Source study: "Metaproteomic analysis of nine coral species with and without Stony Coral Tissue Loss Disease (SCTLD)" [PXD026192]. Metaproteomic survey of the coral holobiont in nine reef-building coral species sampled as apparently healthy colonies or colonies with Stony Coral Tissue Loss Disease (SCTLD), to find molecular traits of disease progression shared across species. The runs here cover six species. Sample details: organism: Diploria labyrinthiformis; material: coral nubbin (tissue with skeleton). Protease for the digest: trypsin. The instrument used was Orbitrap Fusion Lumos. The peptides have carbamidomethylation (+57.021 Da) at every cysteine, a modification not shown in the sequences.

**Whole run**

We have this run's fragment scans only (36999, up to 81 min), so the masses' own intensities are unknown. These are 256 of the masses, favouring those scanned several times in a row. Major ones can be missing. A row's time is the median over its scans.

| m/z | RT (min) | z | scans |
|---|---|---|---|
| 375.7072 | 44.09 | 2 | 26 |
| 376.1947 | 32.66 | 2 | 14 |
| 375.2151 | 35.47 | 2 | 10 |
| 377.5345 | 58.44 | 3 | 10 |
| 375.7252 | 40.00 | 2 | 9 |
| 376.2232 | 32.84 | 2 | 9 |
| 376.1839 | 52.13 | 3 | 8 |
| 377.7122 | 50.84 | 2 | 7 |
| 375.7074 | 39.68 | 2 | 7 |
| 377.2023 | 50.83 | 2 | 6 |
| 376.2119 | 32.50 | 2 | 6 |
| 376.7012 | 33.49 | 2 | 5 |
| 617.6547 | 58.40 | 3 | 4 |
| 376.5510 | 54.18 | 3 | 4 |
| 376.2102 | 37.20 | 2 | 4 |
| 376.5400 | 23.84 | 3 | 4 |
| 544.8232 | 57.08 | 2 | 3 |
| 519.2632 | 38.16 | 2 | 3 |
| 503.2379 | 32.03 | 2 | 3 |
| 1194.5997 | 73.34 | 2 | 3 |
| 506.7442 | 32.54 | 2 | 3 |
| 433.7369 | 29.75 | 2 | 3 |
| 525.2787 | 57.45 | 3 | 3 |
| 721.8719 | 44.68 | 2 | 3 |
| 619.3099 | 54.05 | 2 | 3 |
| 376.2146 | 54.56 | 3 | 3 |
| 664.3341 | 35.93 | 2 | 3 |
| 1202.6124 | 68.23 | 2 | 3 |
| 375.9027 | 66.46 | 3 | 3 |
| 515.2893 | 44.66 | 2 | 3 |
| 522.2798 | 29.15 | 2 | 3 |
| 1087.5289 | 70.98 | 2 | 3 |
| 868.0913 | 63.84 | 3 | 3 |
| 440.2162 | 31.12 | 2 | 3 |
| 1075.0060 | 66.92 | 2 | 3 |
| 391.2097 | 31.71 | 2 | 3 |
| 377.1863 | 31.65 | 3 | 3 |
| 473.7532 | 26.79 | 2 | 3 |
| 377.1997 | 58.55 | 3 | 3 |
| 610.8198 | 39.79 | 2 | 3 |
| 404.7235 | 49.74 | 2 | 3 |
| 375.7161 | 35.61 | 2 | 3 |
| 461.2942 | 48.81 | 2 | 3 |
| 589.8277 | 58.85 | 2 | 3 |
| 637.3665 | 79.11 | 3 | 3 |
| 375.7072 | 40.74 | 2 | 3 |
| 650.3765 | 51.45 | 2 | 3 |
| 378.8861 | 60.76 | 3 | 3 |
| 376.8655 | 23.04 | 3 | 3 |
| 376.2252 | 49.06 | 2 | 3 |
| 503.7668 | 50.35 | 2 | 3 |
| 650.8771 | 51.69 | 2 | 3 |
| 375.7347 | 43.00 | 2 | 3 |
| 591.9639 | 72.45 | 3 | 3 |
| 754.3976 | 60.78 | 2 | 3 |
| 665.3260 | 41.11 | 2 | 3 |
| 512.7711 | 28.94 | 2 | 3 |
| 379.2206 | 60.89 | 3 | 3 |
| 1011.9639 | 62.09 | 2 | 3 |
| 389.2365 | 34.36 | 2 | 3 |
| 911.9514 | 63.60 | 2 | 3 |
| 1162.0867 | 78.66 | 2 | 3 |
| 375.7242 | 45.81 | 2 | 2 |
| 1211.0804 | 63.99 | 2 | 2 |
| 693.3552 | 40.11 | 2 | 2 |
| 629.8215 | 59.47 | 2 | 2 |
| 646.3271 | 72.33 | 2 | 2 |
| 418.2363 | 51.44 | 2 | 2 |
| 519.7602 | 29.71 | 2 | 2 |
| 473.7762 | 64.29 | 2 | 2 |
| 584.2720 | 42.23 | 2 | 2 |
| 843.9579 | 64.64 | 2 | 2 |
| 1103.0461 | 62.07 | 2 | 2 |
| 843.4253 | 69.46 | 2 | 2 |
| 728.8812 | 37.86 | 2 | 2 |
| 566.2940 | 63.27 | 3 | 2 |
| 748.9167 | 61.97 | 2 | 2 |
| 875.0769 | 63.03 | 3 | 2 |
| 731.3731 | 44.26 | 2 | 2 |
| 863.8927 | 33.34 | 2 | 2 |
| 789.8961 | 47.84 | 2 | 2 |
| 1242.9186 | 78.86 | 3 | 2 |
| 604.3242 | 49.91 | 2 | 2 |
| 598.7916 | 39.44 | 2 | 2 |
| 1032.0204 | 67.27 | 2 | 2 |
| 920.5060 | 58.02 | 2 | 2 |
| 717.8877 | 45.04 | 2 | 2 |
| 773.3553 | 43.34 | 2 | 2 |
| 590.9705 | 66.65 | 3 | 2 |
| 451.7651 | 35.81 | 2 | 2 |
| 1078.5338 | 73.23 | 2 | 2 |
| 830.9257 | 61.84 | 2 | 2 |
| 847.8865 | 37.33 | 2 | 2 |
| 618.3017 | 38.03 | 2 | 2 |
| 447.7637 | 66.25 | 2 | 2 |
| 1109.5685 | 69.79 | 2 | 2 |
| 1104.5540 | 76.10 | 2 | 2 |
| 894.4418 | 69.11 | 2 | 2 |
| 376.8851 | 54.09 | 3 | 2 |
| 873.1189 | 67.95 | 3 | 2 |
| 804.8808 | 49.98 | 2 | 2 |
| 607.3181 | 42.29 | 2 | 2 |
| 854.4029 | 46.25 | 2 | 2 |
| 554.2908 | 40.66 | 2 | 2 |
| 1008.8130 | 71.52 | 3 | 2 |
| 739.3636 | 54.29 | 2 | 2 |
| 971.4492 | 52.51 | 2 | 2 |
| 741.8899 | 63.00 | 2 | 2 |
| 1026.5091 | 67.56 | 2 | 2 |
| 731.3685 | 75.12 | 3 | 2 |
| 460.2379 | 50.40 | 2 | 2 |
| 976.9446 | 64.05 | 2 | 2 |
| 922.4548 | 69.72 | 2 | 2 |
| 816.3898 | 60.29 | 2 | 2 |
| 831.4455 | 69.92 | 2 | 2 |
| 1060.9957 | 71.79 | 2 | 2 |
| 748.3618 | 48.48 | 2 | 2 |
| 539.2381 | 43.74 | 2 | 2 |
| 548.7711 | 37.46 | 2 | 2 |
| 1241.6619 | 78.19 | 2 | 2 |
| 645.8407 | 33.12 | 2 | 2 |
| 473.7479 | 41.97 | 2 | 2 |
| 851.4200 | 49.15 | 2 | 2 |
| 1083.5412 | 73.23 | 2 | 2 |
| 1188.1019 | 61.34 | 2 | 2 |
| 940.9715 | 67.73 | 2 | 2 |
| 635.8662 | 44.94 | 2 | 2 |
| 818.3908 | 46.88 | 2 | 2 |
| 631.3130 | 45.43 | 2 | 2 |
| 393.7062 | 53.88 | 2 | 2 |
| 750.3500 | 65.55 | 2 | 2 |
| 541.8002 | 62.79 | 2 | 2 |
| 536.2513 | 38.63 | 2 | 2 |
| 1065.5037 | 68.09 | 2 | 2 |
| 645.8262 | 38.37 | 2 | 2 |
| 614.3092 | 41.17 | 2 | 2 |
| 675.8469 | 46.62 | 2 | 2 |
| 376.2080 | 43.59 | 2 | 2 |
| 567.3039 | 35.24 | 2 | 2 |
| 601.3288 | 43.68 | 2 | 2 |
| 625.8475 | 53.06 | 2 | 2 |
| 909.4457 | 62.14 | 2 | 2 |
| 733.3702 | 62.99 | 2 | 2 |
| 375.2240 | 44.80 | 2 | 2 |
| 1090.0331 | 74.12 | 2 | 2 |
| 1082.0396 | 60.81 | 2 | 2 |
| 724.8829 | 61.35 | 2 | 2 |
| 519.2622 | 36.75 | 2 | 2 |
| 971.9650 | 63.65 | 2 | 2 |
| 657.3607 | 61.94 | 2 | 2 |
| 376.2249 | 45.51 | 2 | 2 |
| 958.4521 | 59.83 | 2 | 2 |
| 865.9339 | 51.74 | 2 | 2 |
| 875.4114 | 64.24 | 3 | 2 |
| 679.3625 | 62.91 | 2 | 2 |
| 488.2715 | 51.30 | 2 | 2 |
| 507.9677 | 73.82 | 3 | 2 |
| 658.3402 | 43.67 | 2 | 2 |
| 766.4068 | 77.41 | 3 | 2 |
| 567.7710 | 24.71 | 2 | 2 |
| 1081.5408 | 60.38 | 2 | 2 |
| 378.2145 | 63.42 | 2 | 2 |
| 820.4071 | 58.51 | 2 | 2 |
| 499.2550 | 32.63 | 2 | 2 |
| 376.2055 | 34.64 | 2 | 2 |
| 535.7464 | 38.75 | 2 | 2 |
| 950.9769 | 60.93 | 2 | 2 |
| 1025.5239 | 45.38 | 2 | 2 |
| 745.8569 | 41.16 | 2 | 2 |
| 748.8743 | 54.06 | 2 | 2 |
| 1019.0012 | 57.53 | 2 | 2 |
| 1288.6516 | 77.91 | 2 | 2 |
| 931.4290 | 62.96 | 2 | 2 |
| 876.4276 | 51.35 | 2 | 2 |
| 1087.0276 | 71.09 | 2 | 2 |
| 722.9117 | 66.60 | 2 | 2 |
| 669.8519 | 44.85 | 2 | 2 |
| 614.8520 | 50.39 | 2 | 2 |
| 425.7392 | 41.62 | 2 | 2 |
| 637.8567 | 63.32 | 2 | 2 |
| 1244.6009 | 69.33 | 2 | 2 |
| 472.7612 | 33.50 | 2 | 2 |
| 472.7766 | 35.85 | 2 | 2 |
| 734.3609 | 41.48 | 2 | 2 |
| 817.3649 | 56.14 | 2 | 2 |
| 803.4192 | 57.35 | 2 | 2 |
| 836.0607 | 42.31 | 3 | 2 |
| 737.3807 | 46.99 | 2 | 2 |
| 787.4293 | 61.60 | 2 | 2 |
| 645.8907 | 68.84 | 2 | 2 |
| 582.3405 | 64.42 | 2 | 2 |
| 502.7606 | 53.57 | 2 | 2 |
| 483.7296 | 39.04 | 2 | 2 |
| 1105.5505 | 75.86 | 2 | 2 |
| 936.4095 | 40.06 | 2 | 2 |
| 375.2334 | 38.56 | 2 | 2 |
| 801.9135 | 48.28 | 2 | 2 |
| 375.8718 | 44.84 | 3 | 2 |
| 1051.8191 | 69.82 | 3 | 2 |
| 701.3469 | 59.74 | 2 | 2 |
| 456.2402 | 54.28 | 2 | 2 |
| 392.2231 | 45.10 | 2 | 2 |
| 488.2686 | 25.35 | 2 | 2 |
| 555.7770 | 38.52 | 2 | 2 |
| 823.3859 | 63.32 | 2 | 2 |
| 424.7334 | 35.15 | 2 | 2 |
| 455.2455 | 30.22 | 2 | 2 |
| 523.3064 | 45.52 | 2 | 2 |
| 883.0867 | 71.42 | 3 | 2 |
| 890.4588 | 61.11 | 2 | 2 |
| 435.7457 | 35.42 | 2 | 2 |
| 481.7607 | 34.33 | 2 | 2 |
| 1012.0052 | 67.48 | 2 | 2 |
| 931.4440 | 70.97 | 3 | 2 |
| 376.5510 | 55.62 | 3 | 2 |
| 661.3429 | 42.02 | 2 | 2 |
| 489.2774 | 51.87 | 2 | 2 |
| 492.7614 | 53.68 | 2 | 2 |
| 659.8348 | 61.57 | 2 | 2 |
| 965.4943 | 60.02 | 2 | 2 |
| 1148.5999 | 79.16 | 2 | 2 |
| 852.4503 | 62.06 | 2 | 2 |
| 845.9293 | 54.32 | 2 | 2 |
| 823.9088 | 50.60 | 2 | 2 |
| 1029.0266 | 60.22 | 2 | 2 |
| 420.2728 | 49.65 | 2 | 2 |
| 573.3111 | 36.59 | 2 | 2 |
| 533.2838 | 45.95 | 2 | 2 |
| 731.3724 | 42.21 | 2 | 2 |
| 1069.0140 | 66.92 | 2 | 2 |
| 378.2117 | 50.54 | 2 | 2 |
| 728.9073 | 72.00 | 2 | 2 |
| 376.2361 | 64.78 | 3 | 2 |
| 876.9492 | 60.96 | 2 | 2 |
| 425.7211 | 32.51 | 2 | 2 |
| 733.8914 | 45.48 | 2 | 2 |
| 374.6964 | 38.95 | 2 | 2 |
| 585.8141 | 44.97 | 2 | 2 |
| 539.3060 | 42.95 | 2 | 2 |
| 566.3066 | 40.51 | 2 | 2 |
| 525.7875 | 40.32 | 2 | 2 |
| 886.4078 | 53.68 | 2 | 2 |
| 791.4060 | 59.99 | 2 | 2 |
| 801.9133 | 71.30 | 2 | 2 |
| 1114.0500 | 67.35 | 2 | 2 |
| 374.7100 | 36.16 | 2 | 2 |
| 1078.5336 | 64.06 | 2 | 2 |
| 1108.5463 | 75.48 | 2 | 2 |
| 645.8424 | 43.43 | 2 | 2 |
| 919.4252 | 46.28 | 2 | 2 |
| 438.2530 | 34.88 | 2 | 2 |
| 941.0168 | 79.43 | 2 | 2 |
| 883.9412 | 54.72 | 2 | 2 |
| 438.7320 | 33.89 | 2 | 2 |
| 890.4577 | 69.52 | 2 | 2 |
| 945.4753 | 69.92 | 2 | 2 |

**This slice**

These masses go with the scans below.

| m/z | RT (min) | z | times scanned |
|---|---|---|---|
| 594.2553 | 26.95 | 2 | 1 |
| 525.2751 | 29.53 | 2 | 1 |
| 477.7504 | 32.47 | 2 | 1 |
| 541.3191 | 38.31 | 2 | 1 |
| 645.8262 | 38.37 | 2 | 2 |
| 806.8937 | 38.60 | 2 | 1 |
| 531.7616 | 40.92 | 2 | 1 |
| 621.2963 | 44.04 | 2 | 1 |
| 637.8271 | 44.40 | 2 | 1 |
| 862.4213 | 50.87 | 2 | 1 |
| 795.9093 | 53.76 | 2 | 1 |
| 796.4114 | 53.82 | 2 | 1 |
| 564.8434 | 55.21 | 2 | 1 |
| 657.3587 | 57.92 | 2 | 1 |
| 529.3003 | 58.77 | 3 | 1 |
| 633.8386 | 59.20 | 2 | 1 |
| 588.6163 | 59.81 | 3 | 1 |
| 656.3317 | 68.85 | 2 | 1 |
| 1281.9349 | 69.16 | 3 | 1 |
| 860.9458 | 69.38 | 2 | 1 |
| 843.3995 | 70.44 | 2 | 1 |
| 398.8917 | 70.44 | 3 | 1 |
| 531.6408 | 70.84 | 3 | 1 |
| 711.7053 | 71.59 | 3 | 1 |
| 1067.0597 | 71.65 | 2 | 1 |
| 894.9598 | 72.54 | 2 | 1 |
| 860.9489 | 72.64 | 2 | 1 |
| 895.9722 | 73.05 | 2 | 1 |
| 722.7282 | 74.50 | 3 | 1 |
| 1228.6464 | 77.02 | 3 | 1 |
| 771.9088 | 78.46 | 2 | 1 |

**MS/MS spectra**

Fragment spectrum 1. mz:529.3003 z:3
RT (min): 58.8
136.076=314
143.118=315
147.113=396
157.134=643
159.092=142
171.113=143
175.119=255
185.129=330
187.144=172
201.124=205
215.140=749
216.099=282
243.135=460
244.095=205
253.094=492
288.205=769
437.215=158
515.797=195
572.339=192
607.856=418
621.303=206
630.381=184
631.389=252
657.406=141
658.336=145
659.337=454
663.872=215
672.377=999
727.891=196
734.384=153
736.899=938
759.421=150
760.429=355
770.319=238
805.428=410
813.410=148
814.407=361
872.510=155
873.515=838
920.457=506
Fragment annotation: 147.113 = y1+ +K, 515.797 = y10++, 572.339 = y11++ +L, 607.856 = y12++ +A, 672.377 = y13++ +E, 736.899 = y14++ +E, 243.135 = b2+ +IE, 727.891 = y14-H2O++, 215.140 = a2+
Rank 1: IEEALAGRAPFNGLK (confidence 80%)

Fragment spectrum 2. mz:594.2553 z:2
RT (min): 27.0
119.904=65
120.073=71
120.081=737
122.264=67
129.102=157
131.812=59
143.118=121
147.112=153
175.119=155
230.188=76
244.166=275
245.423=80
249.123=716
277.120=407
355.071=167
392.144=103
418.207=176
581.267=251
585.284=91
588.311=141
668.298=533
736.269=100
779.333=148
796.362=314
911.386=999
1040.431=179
Fragment annotation: 175.119 = y1+ +R, 418.207 = y3+ +QD, 581.267 = y4+ +Y, 668.298 = y5+ +S, 796.362 = y6+ +Q, 911.386 = y7+ +D, 1040.431 = y8+ +E, 277.120 = b2+ +FE, 392.144 = b3+ +D, 779.333 = y6-NH3+, 249.123 = a2+, 120.081 = imm F
Rank 1: FEDQSYQDR (confidence 99%)

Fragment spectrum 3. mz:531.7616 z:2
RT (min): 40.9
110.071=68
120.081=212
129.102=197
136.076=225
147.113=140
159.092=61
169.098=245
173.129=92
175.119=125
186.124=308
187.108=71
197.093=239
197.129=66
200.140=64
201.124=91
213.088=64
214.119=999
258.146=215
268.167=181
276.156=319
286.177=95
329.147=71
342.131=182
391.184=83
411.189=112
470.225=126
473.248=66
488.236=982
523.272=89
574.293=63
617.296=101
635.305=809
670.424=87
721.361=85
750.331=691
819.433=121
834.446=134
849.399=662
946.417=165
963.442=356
Fragment annotation: 147.113 = y1+ +K, 276.156 = y2+ +E, 391.184 = y3+ +D, 488.236 = y4+ +P, 635.305 = y5+ +F, 750.331 = y6+ +D, 849.399 = y7+ +V, 963.442 = y8+ +N, 214.119 = b2+ +VN, 129.102 = y1-H2O+, 258.146 = y2-H2O+, 470.225 = y4-H2O+, 617.296 = y5-H2O+, 946.417 = y8-NH3+, 197.093 = b2-NH3+, 411.189 = b4-NH3+, 186.124 = a2+, 213.088 = int(PD), 329.147 = int(NVD), 342.131 = int(PDE), 120.081 = imm F
Rank 1: VNVDFPDEK (confidence 99%)

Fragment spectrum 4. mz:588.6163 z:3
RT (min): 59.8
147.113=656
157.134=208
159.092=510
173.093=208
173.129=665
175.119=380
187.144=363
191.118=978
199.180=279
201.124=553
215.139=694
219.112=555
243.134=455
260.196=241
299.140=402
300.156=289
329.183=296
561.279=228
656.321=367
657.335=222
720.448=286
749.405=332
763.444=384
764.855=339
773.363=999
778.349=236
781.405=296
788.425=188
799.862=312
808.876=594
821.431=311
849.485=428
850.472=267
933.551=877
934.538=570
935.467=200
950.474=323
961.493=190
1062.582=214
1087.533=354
Fragment annotation: 147.113 = y1+ +K, 561.279 = y4+ +NNW, 821.431 = y6+ +FI, 950.474 = y7+ +E, 1087.533 = y8+ +H, 773.363 = y12++, 808.876 = y13++ +A, 219.112 = b2+ +FA, 657.335 = y5-NH3+, 191.118 = a2+, 159.092 = imm W
Rank 1: FASNQEHEFINNWK (confidence 90%)

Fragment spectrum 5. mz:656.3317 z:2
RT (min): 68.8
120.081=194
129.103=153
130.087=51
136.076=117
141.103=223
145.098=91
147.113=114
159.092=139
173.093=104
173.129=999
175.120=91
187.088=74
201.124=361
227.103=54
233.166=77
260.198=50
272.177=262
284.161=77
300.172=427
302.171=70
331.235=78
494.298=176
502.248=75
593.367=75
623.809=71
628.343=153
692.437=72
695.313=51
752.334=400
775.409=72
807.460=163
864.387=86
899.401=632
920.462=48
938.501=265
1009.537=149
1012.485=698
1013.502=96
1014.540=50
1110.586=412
Fragment annotation: 175.120 = y1+ +R, 695.313 = y5+, 752.334 = y6+ +G, 899.401 = y7+ +F, 1012.485 = y8+ +L, 300.172 = b2+ +LW, 272.177 = a2+, 120.081 = imm F, 136.076 = imm Y, 159.092 = imm W
Rank 1: LWLFGYNENR (confidence 99%)

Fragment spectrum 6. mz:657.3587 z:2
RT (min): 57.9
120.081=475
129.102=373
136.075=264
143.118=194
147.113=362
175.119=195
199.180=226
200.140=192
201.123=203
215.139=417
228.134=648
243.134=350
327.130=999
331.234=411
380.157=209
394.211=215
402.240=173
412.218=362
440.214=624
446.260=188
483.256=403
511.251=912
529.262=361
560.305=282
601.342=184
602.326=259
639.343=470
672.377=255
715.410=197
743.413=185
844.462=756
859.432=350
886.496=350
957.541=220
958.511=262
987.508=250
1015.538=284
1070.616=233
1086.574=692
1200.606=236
Fragment annotation: 175.119 = y1+ +R, 886.496 = y8+, 1015.538 = y9+ +E, 1086.574 = y10+ +A, 1200.606 = y11+ +N, 228.134 = b2+ +IN, 200.140 = a2+
Rank 1: INAEDELALGLR (confidence 90%)

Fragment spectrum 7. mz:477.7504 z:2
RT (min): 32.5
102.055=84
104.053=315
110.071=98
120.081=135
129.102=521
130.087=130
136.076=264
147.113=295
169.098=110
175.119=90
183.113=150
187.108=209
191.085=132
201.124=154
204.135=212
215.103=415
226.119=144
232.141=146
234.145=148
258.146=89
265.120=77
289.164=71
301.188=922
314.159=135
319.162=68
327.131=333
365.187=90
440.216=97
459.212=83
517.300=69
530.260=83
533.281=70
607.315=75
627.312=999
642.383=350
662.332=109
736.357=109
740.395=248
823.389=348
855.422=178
Fragment annotation: 147.113 = y1+ +K, 204.135 = y2+ +G, 301.188 = y3+ +P, 530.260 = y5+ +ND, 627.312 = y6+ +P, 314.159 = y6++, 740.395 = y7+ +L, 855.422 = y8+ +D, 215.103 = b2+ +VD, 129.102 = y1-H2O+, 130.087 = y1-NH3+, 187.108 = a2+, 327.131 = int(PND), 440.216 = int(DLPN)
Rank 1: VDLPNDPGK (confidence 99%)

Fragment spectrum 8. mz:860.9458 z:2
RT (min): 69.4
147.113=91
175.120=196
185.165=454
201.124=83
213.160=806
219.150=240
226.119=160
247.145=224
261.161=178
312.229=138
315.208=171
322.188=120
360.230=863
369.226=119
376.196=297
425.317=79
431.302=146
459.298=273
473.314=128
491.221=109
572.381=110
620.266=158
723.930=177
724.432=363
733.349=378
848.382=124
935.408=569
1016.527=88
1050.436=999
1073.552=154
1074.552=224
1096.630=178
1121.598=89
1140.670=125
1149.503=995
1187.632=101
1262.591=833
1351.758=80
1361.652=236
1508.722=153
Fragment annotation: nothing assigned
Rank 1: no peptide assigned

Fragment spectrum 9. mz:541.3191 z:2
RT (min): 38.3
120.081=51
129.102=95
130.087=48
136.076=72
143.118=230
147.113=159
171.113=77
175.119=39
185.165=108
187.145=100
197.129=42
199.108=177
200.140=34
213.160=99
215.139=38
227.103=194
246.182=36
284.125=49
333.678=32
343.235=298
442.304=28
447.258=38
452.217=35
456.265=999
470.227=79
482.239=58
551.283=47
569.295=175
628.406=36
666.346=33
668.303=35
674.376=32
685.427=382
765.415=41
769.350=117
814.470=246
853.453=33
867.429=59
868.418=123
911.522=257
Fragment annotation: 147.113 = y1+ +K, 246.182 = y2+ +V, 343.235 = y3+ +P, 442.304 = y4+ +V, 628.406 = y6+ +SV, 685.427 = y7+ +G, 814.470 = y8+ +E, 911.522 = y9+ +P, 456.265 = y9++, 171.113 = b2+ +AV, 129.102 = y1-H2O+, 130.087 = y1-NH3+, 447.258 = y9-H2O++, 143.118 = a2+, 197.129 = int(VP), 199.108 = int(PE-CO), 227.103 = int(PE), 284.125 = int(PEG), 470.227 = int(PEGSV), 569.295 = int(PEGSVV)
Rank 1: AVPEGSVVPVK (confidence 99%)

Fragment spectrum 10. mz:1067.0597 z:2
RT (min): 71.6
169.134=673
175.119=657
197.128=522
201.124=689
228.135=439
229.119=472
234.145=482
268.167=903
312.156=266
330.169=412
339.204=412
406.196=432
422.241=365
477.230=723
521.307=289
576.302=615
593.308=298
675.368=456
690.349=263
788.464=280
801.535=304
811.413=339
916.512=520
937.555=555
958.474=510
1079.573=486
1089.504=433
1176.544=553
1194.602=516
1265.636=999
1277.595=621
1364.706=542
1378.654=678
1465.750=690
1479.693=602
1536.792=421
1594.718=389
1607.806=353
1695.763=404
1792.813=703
Fragment annotation: 234.145 = y2+ +SK, 406.196 = y4+ +GD, 477.230 = y5+ +A, 576.302 = y6+ +V, 675.368 = y7+ +V, 788.464 = y8+ +I, 916.512 = y10+ +GA, 1079.573 = y11+ +Y, 1194.602 = y12+ +D, 1265.636 = y13+ +A, 1364.706 = y14+ +V, 1465.750 = y15+ +T, 1536.792 = y16+ +A, 229.119 = b2+ +DL, 330.169 = b3+ +T, 312.156 = b3-H2O+, 201.124 = a2+, 169.134 = int(PV-CO), 197.128 = int(PV), 228.135 = int(VAG), 268.167 = int(PVA), 339.204 = int(PVAA)
Rank 1: DLTPVAATVADYGAIVVAGDSK (confidence 99%)

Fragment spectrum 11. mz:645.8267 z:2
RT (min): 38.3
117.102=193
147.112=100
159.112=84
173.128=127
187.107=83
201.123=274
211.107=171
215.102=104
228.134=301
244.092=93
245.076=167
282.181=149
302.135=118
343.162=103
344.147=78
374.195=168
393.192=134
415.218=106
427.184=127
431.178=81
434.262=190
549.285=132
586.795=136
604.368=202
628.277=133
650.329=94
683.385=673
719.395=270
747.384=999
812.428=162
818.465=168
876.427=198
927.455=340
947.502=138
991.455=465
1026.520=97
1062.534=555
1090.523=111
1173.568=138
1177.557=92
Fragment annotation: 393.192 = y3+ +AM(+15.99)R, 549.285 = y5+ +GV, 650.329 = y6+ +T, 747.384 = y7+ +P, 374.195 = y7++, 876.427 = y8+ +E, 991.455 = y9+ +D, 1090.523 = y10+ +V, 1177.557 = y11+ +S, 201.123 = b2+ +LS, 415.218 = b4+ +VD, 683.385 = y7-CH4SO+, 812.428 = y8-CH4SO+, 927.455 = y9-CH4SO+, 1026.520 = y10-CH4SO+, 282.181 = b3-H2O+, 173.128 = a2+, 228.134 = int(GVA), 302.135 = int(SVD), 344.147 = int(VDE), 431.178 = int(SVDE)
Rank 1: LSVDEPTGVAM(+15.99)R (confidence 99%)

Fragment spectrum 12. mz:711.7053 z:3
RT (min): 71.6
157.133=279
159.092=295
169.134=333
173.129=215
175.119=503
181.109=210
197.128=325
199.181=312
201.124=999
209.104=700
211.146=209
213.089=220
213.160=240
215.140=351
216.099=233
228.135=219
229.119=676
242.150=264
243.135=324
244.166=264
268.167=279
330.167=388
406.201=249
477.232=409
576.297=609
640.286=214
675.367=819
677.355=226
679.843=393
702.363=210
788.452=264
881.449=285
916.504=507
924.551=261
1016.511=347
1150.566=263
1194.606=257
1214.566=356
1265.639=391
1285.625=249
Same neutral mass as scan 10, at another charge and at about the same time. Recurring here: that scan's b3+, y5+, y6+, y7+, y8+, y10+, y12+ and y13+.
Fragment annotation: 477.232 = y5+, 576.297 = y6+ +V, 675.367 = y7+ +V, 788.452 = y8+ +I, 916.504 = y10+ +GA, 1194.606 = y12+ +DY, 1265.639 = y13+ +A, 229.119 = b2+ +DL, 330.167 = b3+ +T, 201.124 = a2+, 228.135 = int(VAG), 242.150 = int(VAA), 268.167 = int(PVA)
Rank 1: DLTPVAATVADYGAIVVAGDSK (confidence 90%)

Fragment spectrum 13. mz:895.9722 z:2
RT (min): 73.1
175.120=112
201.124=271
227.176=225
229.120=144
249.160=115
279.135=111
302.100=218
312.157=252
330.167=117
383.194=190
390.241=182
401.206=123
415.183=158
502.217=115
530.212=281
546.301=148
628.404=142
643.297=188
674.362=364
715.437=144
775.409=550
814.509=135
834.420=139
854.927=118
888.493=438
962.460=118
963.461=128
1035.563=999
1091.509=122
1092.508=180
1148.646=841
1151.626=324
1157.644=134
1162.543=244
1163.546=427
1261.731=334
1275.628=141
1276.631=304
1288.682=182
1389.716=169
Fragment annotation: 962.460 = y8+, 1091.509 = y9+ +E, 1162.543 = y10+ +A, 1275.628 = y11+ +L, 330.167 = b3+ +ESL, 401.206 = b4+ +A, 312.157 = b3-H2O+, 383.194 = b4-H2O+, 963.461 = y8+ isotope, 1092.508 = y9+ isotope, 1163.546 = y10+ isotope, 1276.631 = y11+ isotope
Rank 1: ESLALLAEEGIENSWK with an M+2 precursor (confidence 90%)

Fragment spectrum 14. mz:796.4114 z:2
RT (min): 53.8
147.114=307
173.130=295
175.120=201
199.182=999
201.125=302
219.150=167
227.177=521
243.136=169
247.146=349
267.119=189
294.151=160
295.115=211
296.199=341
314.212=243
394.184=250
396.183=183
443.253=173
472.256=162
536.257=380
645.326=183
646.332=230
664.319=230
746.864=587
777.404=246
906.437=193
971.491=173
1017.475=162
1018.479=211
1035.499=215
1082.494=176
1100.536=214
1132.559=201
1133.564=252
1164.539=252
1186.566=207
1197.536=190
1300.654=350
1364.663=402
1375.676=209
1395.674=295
Fragment annotation: 147.114 = y1+ +K, 294.151 = y2+ +M(+15.99), 536.257 = y4+ +NQ, 664.319 = y5+ +Q, 777.404 = y6+ +L, 906.437 = y7+ +E, 1035.499 = y8+ +E, 1164.539 = y9+ +E, 1364.663 = y11+ +SL, 227.177 = b2+ +II, 314.212 = b3+ +S, 472.256 = y4-CH4SO+, 971.491 = y8-CH4SO+, 1017.475 = y8-H2O+, 1018.479 = y8-NH3+, 1100.536 = y9-CH4SO+, 1300.654 = y11-CH4SO+, 296.199 = b3-H2O+, 199.182 = a2+, 173.130 = int(IS-CO), 201.125 = int(IS), 243.136 = int(LE), 443.253 = int(ISLE)
Rank 1: IISLEEELQNQM(+15.99)K with an M+1 precursor (confidence 99%)

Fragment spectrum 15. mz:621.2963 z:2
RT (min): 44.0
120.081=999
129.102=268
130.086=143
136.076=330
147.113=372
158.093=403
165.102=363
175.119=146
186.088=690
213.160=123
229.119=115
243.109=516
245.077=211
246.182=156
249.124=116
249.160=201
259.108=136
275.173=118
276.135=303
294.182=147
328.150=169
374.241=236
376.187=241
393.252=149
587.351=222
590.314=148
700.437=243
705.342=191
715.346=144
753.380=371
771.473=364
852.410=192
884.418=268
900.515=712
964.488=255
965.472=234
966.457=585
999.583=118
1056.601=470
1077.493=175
Fragment annotation: 147.113 = y1+ +K, 246.182 = y2+ +V, 753.380 = y7+, 884.418 = y8+ +M, 245.077 = b2+ +ED, 129.102 = y1-H2O+, 130.086 = y1-NH3+, 136.076 = imm Y
Rank 1: EDIMGSEAYVK (confidence 90%)

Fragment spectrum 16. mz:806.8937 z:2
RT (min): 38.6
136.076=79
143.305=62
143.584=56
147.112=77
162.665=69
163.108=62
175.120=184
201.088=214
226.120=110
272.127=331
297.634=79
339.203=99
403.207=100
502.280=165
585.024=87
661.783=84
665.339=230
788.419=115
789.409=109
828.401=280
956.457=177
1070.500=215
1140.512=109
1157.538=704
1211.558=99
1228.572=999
Fragment annotation: 175.120 = y1+ +R, 403.207 = y3+ +NN, 502.280 = y4+ +V, 665.339 = y5+ +Y, 828.401 = y6+ +Y, 956.457 = y7+ +Q, 1070.500 = y8+ +N, 1157.538 = y9+ +S, 1228.572 = y10+ +A, 201.088 = b2+ +EA, 272.127 = b3+ +A, 1140.512 = y9-NH3+, 1211.558 = y10-NH3+, 136.076 = imm Y
Rank 1: EAAIASNQYYVNNR (confidence 99%)

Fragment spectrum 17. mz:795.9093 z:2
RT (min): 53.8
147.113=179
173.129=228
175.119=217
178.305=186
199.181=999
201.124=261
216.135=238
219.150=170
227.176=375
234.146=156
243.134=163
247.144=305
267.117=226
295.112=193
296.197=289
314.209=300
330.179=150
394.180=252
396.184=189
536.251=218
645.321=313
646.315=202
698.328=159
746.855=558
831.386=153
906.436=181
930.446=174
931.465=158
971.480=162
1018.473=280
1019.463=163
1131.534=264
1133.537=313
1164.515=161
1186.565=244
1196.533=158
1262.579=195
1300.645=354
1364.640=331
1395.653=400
Fragment annotation: 147.113 = y1+ +K, 536.251 = y4+ +NQM(+15.99), 906.436 = y7+ +ELQ, 1164.515 = y9+ +EE, 1364.640 = y11+ +SL, 227.176 = b2+ +II, 314.209 = b3+ +S, 971.480 = y8-CH4SO+, 1300.645 = y11-CH4SO+, 296.197 = b3-H2O+, 199.181 = a2+
Rank 1: IISLEEELQNQM(+15.99)K (confidence 85%)

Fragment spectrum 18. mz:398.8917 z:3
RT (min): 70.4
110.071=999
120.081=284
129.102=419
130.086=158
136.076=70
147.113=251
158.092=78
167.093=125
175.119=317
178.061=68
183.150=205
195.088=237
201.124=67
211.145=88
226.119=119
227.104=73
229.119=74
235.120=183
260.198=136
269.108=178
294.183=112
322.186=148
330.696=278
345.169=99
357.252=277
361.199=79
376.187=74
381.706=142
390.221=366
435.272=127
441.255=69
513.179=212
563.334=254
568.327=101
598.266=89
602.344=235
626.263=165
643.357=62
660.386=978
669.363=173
Fragment annotation: 147.113 = y1+ +K, 260.198 = y2+ +L, 357.252 = y3+ +P, 269.108 = b2+ +MH, 513.179 = b4+ +ED, 626.263 = b5+ +I, 129.102 = y1-H2O+, 130.086 = y1-NH3+, 598.266 = a5+, 110.071 = imm H
Rank 1: MHEDILVPLK (confidence 99%)

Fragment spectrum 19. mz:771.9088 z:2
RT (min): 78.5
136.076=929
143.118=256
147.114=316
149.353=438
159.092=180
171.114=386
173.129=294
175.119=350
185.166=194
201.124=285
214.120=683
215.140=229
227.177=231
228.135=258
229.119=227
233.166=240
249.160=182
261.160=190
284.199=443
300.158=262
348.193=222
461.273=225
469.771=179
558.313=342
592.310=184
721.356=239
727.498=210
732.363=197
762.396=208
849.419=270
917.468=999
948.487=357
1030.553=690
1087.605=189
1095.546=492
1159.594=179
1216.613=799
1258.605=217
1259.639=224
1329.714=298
Fragment annotation: 175.119 = y1+ +R, 558.313 = y4+ +FHV, 917.468 = y7+ +FPD, 1030.553 = y8+ +I, 1159.594 = y9+ +E, 1216.613 = y10+ +G, 1329.714 = y11+ +L, 214.120 = b2+ +VN, 300.158 = int(LGE)
Rank 1: VNLGEIFPDFHVR (confidence 99%)

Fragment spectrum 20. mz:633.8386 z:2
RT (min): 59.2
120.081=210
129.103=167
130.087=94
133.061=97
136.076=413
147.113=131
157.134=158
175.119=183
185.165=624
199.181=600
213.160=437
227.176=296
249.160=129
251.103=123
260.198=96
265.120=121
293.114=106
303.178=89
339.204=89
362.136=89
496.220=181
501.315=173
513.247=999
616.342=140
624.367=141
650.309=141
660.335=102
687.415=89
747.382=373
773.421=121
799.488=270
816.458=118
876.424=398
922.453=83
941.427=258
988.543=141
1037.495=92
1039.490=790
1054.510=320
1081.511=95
Fragment annotation: 133.061 = y1+ +N, 513.247 = y4+ +PPW, 650.309 = y5+ +H, 941.427 = y7+ +YQ, 1054.510 = y8+ +L, 213.160 = b2+ +VL, 496.220 = y4-NH3+, 1037.495 = y8-NH3+, 185.165 = a2+, 136.076 = imm Y
Rank 1: VLLYQHPPWN (confidence 99%)

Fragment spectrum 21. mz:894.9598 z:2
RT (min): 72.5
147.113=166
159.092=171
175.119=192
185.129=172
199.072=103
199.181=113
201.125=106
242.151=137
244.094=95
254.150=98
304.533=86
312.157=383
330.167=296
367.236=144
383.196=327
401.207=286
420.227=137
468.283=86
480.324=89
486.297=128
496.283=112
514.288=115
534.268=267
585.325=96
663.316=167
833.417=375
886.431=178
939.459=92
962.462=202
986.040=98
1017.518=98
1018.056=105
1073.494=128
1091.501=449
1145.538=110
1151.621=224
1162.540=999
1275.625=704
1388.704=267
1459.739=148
Fragment annotation: 147.113 = y1+ +K, 420.227 = y3+ +SW, 534.268 = y4+ +N, 663.316 = y5+ +E, 833.417 = y7+ +GI, 962.462 = y8+ +E, 1091.501 = y9+ +E, 1162.540 = y10+ +A, 1275.625 = y11+ +L, 1388.704 = y12+ +L, 1459.739 = y13+ +A, 330.167 = b3+ +ESL, 401.207 = b4+ +A, 514.288 = b5+ +L, 1073.494 = y9-H2O+, 199.072 = b2-H2O+, 312.157 = b3-H2O+, 383.196 = b4-H2O+, 496.283 = b5-H2O+, 486.297 = a5+, 185.129 = int(LA), 201.125 = int(SL), 244.094 = int(EN), 159.092 = imm W
Rank 1: ESLALLAEEGIENSWK (confidence 99%)

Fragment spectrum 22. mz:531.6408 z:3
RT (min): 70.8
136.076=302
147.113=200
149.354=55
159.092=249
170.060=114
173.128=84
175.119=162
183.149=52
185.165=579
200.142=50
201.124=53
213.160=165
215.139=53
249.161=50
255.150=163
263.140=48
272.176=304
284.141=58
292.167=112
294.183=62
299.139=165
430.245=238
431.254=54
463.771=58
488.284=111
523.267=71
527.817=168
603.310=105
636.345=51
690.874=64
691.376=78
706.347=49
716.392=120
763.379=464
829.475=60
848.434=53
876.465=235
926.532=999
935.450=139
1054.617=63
Fragment annotation: 175.119 = y1+ +R, 488.284 = y4+ +EAI, 603.310 = y5+ +D, 716.392 = y6+ +L, 829.475 = y7+ +L, 926.532 = y8+ +P, 463.771 = y8++, 1054.617 = y9+ +K, 527.817 = y9++, 690.874 = y11++ +YY, 213.160 = b2+ +LV, 185.165 = a2+, 263.140 = int(VY), 292.167 = int(YK), 136.076 = imm Y, 691.376 = y11++ isotope
Rank 1: LVYYKPLLDEAIR (confidence 99%)

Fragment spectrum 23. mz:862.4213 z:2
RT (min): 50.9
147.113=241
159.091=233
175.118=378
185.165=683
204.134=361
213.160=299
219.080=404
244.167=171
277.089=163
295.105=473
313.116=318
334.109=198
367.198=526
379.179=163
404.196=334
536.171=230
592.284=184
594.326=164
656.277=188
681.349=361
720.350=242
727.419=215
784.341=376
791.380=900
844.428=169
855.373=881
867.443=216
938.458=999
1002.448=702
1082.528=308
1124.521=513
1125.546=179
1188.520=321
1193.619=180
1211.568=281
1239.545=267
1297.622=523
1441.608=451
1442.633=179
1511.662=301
Fragment annotation: 147.113 = y1+ +K, 204.134 = y2+ +G, 367.198 = y3+ +Y, 594.326 = y5+ +NI, 867.443 = y7+ +WS, 1082.528 = y9+ +NT, 1211.568 = y10+ +E, 213.160 = b2+ +VI, 185.165 = a2+, 159.091 = imm W
Rank 1: VIDGQENTWSNIYGK (confidence 99%)

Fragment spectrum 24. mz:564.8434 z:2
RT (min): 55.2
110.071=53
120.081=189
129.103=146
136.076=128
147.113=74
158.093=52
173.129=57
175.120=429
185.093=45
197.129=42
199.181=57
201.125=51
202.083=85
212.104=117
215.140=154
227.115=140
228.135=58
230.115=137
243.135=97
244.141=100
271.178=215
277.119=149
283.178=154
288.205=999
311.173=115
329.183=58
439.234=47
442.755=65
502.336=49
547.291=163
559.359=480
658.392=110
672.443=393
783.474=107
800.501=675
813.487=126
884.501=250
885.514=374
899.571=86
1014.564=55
Fragment annotation: 175.120 = y1+ +R, 288.205 = y2+ +I, 502.336 = y4+ +TI, 559.359 = y5+ +G, 800.501 = y8+ +AIG, 201.125 = b2+ +SL, 329.183 = b4+ +GA, 158.093 = y1-NH3+, 271.178 = y2-NH3+, 783.474 = y8-NH3+, 311.173 = b4-H2O+, 173.129 = a2+, 197.129 = int(TI-H2O), 215.140 = int(TI), 228.135 = int(IGG)
Rank 1: SLGAAIGGTIIR (confidence 55%); alternatively SLGAAGIGTIIR (confidence 30%)

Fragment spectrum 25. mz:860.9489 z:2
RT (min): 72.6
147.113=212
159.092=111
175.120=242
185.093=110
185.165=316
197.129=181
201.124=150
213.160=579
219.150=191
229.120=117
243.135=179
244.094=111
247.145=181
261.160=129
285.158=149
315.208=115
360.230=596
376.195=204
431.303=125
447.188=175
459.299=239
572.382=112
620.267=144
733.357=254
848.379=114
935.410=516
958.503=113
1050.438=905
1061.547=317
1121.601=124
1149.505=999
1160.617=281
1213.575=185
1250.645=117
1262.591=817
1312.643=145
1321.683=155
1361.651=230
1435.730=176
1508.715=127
Fragment annotation: nothing assigned
Rank 1: not identified

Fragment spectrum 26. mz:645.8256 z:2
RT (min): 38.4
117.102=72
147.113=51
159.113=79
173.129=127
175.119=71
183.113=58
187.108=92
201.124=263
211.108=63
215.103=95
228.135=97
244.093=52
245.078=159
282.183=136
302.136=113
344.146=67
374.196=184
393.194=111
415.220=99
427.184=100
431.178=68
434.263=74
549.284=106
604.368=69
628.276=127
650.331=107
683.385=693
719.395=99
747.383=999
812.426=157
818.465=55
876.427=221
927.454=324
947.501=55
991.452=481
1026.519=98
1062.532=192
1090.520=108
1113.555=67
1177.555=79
The same precursor as scan 11 and at about the same time. Shared peaks include that scan's y5+, y6+, y7+, y7++, y8+, y9+, y10+ and y11+.
Fragment annotation: 175.119 = y1+ +R, 393.194 = y3+ +AM(+15.99), 549.284 = y5+ +GV, 650.331 = y6+ +T, 747.383 = y7+ +P, 374.196 = y7++, 876.427 = y8+ +E, 991.452 = y9+ +D, 1090.520 = y10+ +V, 1177.555 = y11+ +S, 201.124 = b2+ +LS, 415.220 = b4+ +VD, 683.385 = y7-CH4SO+, 812.426 = y8-CH4SO+, 927.454 = y9-CH4SO+, 1026.519 = y10-CH4SO+, 1113.555 = y11-CH4SO+, 183.113 = b2-H2O+, 282.183 = b3-H2O+, 173.129 = a2+, 159.113 = int(SV-CO), 187.108 = int(SV), 215.103 = int(VD), 228.135 = int(GVA), 245.078 = int(DE), 302.136 = int(SVD), 344.146 = int(VDE), 431.178 = int(SVDE)
Rank 1: LSVDEPTGVAM(+15.99)R (confidence 99%)

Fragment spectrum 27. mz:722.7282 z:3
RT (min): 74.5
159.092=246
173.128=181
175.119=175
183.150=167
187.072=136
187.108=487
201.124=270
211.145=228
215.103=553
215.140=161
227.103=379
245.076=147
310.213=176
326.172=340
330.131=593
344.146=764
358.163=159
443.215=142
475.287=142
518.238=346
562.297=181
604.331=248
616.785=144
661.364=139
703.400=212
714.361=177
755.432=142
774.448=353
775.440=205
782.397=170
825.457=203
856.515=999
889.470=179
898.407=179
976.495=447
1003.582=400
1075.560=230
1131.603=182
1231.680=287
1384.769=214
Fragment annotation: 475.287 = y4+, 604.331 = y5+ +E, 774.448 = y7+ +GI, 889.470 = y8+ +D, 976.495 = y9+ +S, 1075.560 = y10+ +V, 1384.769 = y13+ +PLV, 215.103 = b2+ +VD, 344.146 = b3+ +E, 782.397 = b7+, 187.108 = a2+, 310.213 = int(VPL), 326.172 = int(PEV), 358.163 = int(DEI)
Rank 1: VDEIPEVPLVVSDGIESLQK (confidence 90%)

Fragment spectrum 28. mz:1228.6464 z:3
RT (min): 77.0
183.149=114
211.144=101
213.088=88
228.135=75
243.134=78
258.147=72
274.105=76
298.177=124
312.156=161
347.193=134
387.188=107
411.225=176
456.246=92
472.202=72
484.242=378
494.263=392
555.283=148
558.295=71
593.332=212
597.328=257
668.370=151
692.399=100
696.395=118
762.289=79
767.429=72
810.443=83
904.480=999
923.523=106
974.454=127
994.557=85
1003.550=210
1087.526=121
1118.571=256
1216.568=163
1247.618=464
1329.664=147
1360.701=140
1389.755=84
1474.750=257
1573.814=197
Fragment annotation: 347.193 = y3+ +AEK, 494.263 = y4+ +F, 593.332 = y5+ +V, 692.399 = y6+ +V, 904.480 = y8+ +PD, 1003.550 = y9+ +V, 1118.571 = y10+ +D, 1247.618 = y11+ +E, 1360.701 = y12+ +I, 1474.750 = y13+ +N, 1573.814 = y14+ +V, 974.454 = b11+, 1087.526 = b12+ +I, 1216.568 = b13+ +E, 1329.664 = b14+ +I, 258.147 = y2-H2O+, 183.149 = int(PL-CO), 211.144 = int(PL), 213.088 = int(PD), 228.135 = int(NI), 243.134 = int(IE), 274.105 = int(DSA), 298.177 = int(PLS), 312.156 = int(DVP), 387.188 = int(LSGE), 411.225 = int(VPDV), 456.246 = int(EIVN), 472.202 = int(NIED), 484.242 = int(PLSGE), 558.295 = int(PDVVF), 597.328 = int(PLSGEI)
Rank 1: LVSDDSASAGAIEIIAPLSGEIVNIEDVPDVVFAEK with an M+1 precursor (confidence 90%)

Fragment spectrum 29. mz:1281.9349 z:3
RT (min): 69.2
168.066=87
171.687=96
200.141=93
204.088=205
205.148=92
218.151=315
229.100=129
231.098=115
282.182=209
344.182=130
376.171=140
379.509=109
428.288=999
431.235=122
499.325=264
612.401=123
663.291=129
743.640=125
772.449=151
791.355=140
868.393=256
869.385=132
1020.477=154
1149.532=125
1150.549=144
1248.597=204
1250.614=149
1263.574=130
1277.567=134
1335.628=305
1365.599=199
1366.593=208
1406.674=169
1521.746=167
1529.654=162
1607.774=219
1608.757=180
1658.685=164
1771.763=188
Fragment annotation: 218.151 = y2+ +AK, 428.288 = y4+ +PI, 499.325 = y5+ +A, 612.401 = y6+ +L, 772.449 = y7+ +C, 1248.597 = y11+, 1335.628 = y12+ +S, 1406.674 = y13+ +A, 1607.774 = y15+ +SN, 663.291 = b6+, 200.141 = y2-H2O+, 229.100 = int(PM), 282.182 = int(LAP), 376.171 = int(PMF)
Rank 1: DATPMFVMGVNHTSYAGQDIVSNASCTTNCLAPIAK with an M+2 precursor (confidence 60%); alternatively DATPMFVMGVNHTSYAGQDIVSN(+0.98)ASCTTNCLAPIAK with an M+1 precursor (confidence 10%); alternatively DATPMFVMGVN(+0.98)HTSYAGQDIVSNASCTTNCLAPIAK with an M+1 precursor (confidence 10%)

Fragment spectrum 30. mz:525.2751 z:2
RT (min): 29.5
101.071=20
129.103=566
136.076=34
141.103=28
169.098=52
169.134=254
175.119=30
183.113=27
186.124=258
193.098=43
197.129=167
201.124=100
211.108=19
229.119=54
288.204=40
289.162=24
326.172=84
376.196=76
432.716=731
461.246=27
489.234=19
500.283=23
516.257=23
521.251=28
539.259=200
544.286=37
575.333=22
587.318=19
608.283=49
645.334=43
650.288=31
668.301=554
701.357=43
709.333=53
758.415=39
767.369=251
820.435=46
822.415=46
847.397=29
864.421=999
Fragment annotation: 175.119 = y1+ +R, 289.162 = y3+ +GG, 376.196 = y4+ +S, 539.259 = y5+ +Y, 668.301 = y6+ +E, 767.369 = y7+ +V, 864.421 = y8+ +P, 432.716 = y8++, 186.124 = b2+ +GK, 521.251 = y5-H2O+, 650.288 = y6-H2O+, 847.397 = y8-NH3+, 169.098 = b2-NH3+, 169.134 = int(PV-CO), 197.129 = int(PV), 201.124 = int(VE-CO), 211.108 = int(VE-H2O), 229.119 = int(VE), 326.172 = int(PVE), 489.234 = int(PVEY), 136.076 = imm Y
Rank 1: GKPVEYSGGR (confidence 99%)

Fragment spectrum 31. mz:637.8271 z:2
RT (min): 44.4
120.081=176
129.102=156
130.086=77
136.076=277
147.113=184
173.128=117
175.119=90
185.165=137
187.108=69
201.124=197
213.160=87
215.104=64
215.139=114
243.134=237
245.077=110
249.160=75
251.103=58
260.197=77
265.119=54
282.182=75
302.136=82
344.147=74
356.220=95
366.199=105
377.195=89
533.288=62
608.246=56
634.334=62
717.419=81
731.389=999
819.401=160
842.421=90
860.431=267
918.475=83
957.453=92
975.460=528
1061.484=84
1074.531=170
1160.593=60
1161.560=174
Relative to scan 26, this peptide measures about 16.00 Da lighter. Shared peaks include that scan's b2+ and y1+. Shifted by that mass, divided by the ion's charge: that scan's y3+ to 377.195, y5+ to 533.288, y6+ to 634.334, y7+ to 731.389, y7++ to 366.199.
Fragment annotation: 175.119 = y1+ +R, 377.195 = y3+ +AM, 533.288 = y5+ +GV, 634.334 = y6+ +T, 731.389 = y7+ +P, 366.199 = y7++, 860.431 = y8+ +E, 975.460 = y9+ +D, 1074.531 = y10+ +V, 1161.560 = y11+ +S, 201.124 = b2+ +LS, 842.421 = y8-H2O+, 957.453 = y9-H2O+, 282.182 = b3-H2O+, 173.128 = a2+, 187.108 = int(SV), 215.104 = int(VD), 245.077 = int(DE), 302.136 = int(SVD), 344.147 = int(VDE)
Rank 1: LSVDEPTGVAMR (confidence 99%)

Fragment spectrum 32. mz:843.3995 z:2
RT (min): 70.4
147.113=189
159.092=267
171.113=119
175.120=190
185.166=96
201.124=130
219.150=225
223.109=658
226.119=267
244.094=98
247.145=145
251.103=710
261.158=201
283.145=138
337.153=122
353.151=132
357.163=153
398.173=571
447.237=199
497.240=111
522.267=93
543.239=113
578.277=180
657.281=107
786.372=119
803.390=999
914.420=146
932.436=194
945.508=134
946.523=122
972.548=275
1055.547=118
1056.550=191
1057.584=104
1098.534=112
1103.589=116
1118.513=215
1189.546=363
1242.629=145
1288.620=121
Fragment annotation: 147.113 = y1+ +K, 261.158 = y2+ +N, 447.237 = y3+ +W, 578.277 = y4+ +M, 803.390 = y6+ +PQ, 932.436 = y7+ +E, 1118.513 = y8+ +W, 1189.546 = y9+ +A, 1288.620 = y10+ +V, 251.103 = b2+ +SY, 398.173 = b3+ +F, 497.240 = b4+ +V, 914.420 = y7-H2O+, 223.109 = a2+, 171.113 = int(VA), 219.150 = int(FV-CO), 226.119 = int(PQ), 247.145 = int(FV), 357.163 = int(PQM), 543.239 = int(PQMW), 657.281 = int(PQMWN), 159.092 = imm W
Rank 1: SYFVAWEPQMWNK (confidence 99%)

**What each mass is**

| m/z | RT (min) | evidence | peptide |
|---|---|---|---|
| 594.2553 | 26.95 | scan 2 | FEDQSYQDR |
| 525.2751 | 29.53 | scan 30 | GKPVEYSGGR |
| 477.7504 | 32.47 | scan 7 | VDLPNDPGK |
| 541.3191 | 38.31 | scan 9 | AVPEGSVVPVK |
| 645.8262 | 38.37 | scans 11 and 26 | LSVDEPTGVAM(+15.99)R |
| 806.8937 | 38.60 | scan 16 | EAAIASNQYYVNNR |
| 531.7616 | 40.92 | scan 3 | VNVDFPDEK |
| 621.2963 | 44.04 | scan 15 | EDIMGSEAYVK |
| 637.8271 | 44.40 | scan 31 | LSVDEPTGVAMR |
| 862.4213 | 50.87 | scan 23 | VIDGQENTWSNIYGK |
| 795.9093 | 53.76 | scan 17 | IISLEEELQNQM(+15.99)K |
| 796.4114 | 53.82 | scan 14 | IISLEEELQNQM(+15.99)K with an M+1 precursor |
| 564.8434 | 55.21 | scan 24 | SLGAAIGGTIIR (uncertain) |
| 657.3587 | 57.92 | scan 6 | INAEDELALGLR |
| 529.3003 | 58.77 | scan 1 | IEEALAGRAPFNGLK (uncertain) |
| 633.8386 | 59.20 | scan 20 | VLLYQHPPWN |
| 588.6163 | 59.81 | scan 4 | FASNQEHEFINNWK |
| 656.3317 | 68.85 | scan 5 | LWLFGYNENR |
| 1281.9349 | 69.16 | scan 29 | DATPMFVMGVNHTSYAGQDIVSNASCTTNCLAPIAK with an M+2 precursor (uncertain) |
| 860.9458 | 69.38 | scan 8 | unknown |
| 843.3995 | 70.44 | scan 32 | SYFVAWEPQMWNK |
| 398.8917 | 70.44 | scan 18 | MHEDILVPLK |
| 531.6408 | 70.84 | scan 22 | LVYYKPLLDEAIR |
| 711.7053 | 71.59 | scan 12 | DLTPVAATVADYGAIVVAGDSK |
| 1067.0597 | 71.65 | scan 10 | DLTPVAATVADYGAIVVAGDSK |
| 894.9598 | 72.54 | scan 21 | ESLALLAEEGIENSWK |
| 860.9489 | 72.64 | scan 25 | unknown |
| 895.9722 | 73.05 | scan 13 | ESLALLAEEGIENSWK with an M+2 precursor |
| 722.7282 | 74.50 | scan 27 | VDEIPEVPLVVSDGIESLQK |
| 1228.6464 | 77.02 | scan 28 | LVSDDSASAGAIEIIAPLSGEIVNIEDVPDVVFAEK with an M+1 precursor |
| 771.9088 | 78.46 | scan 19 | VNLGEIFPDFHVR |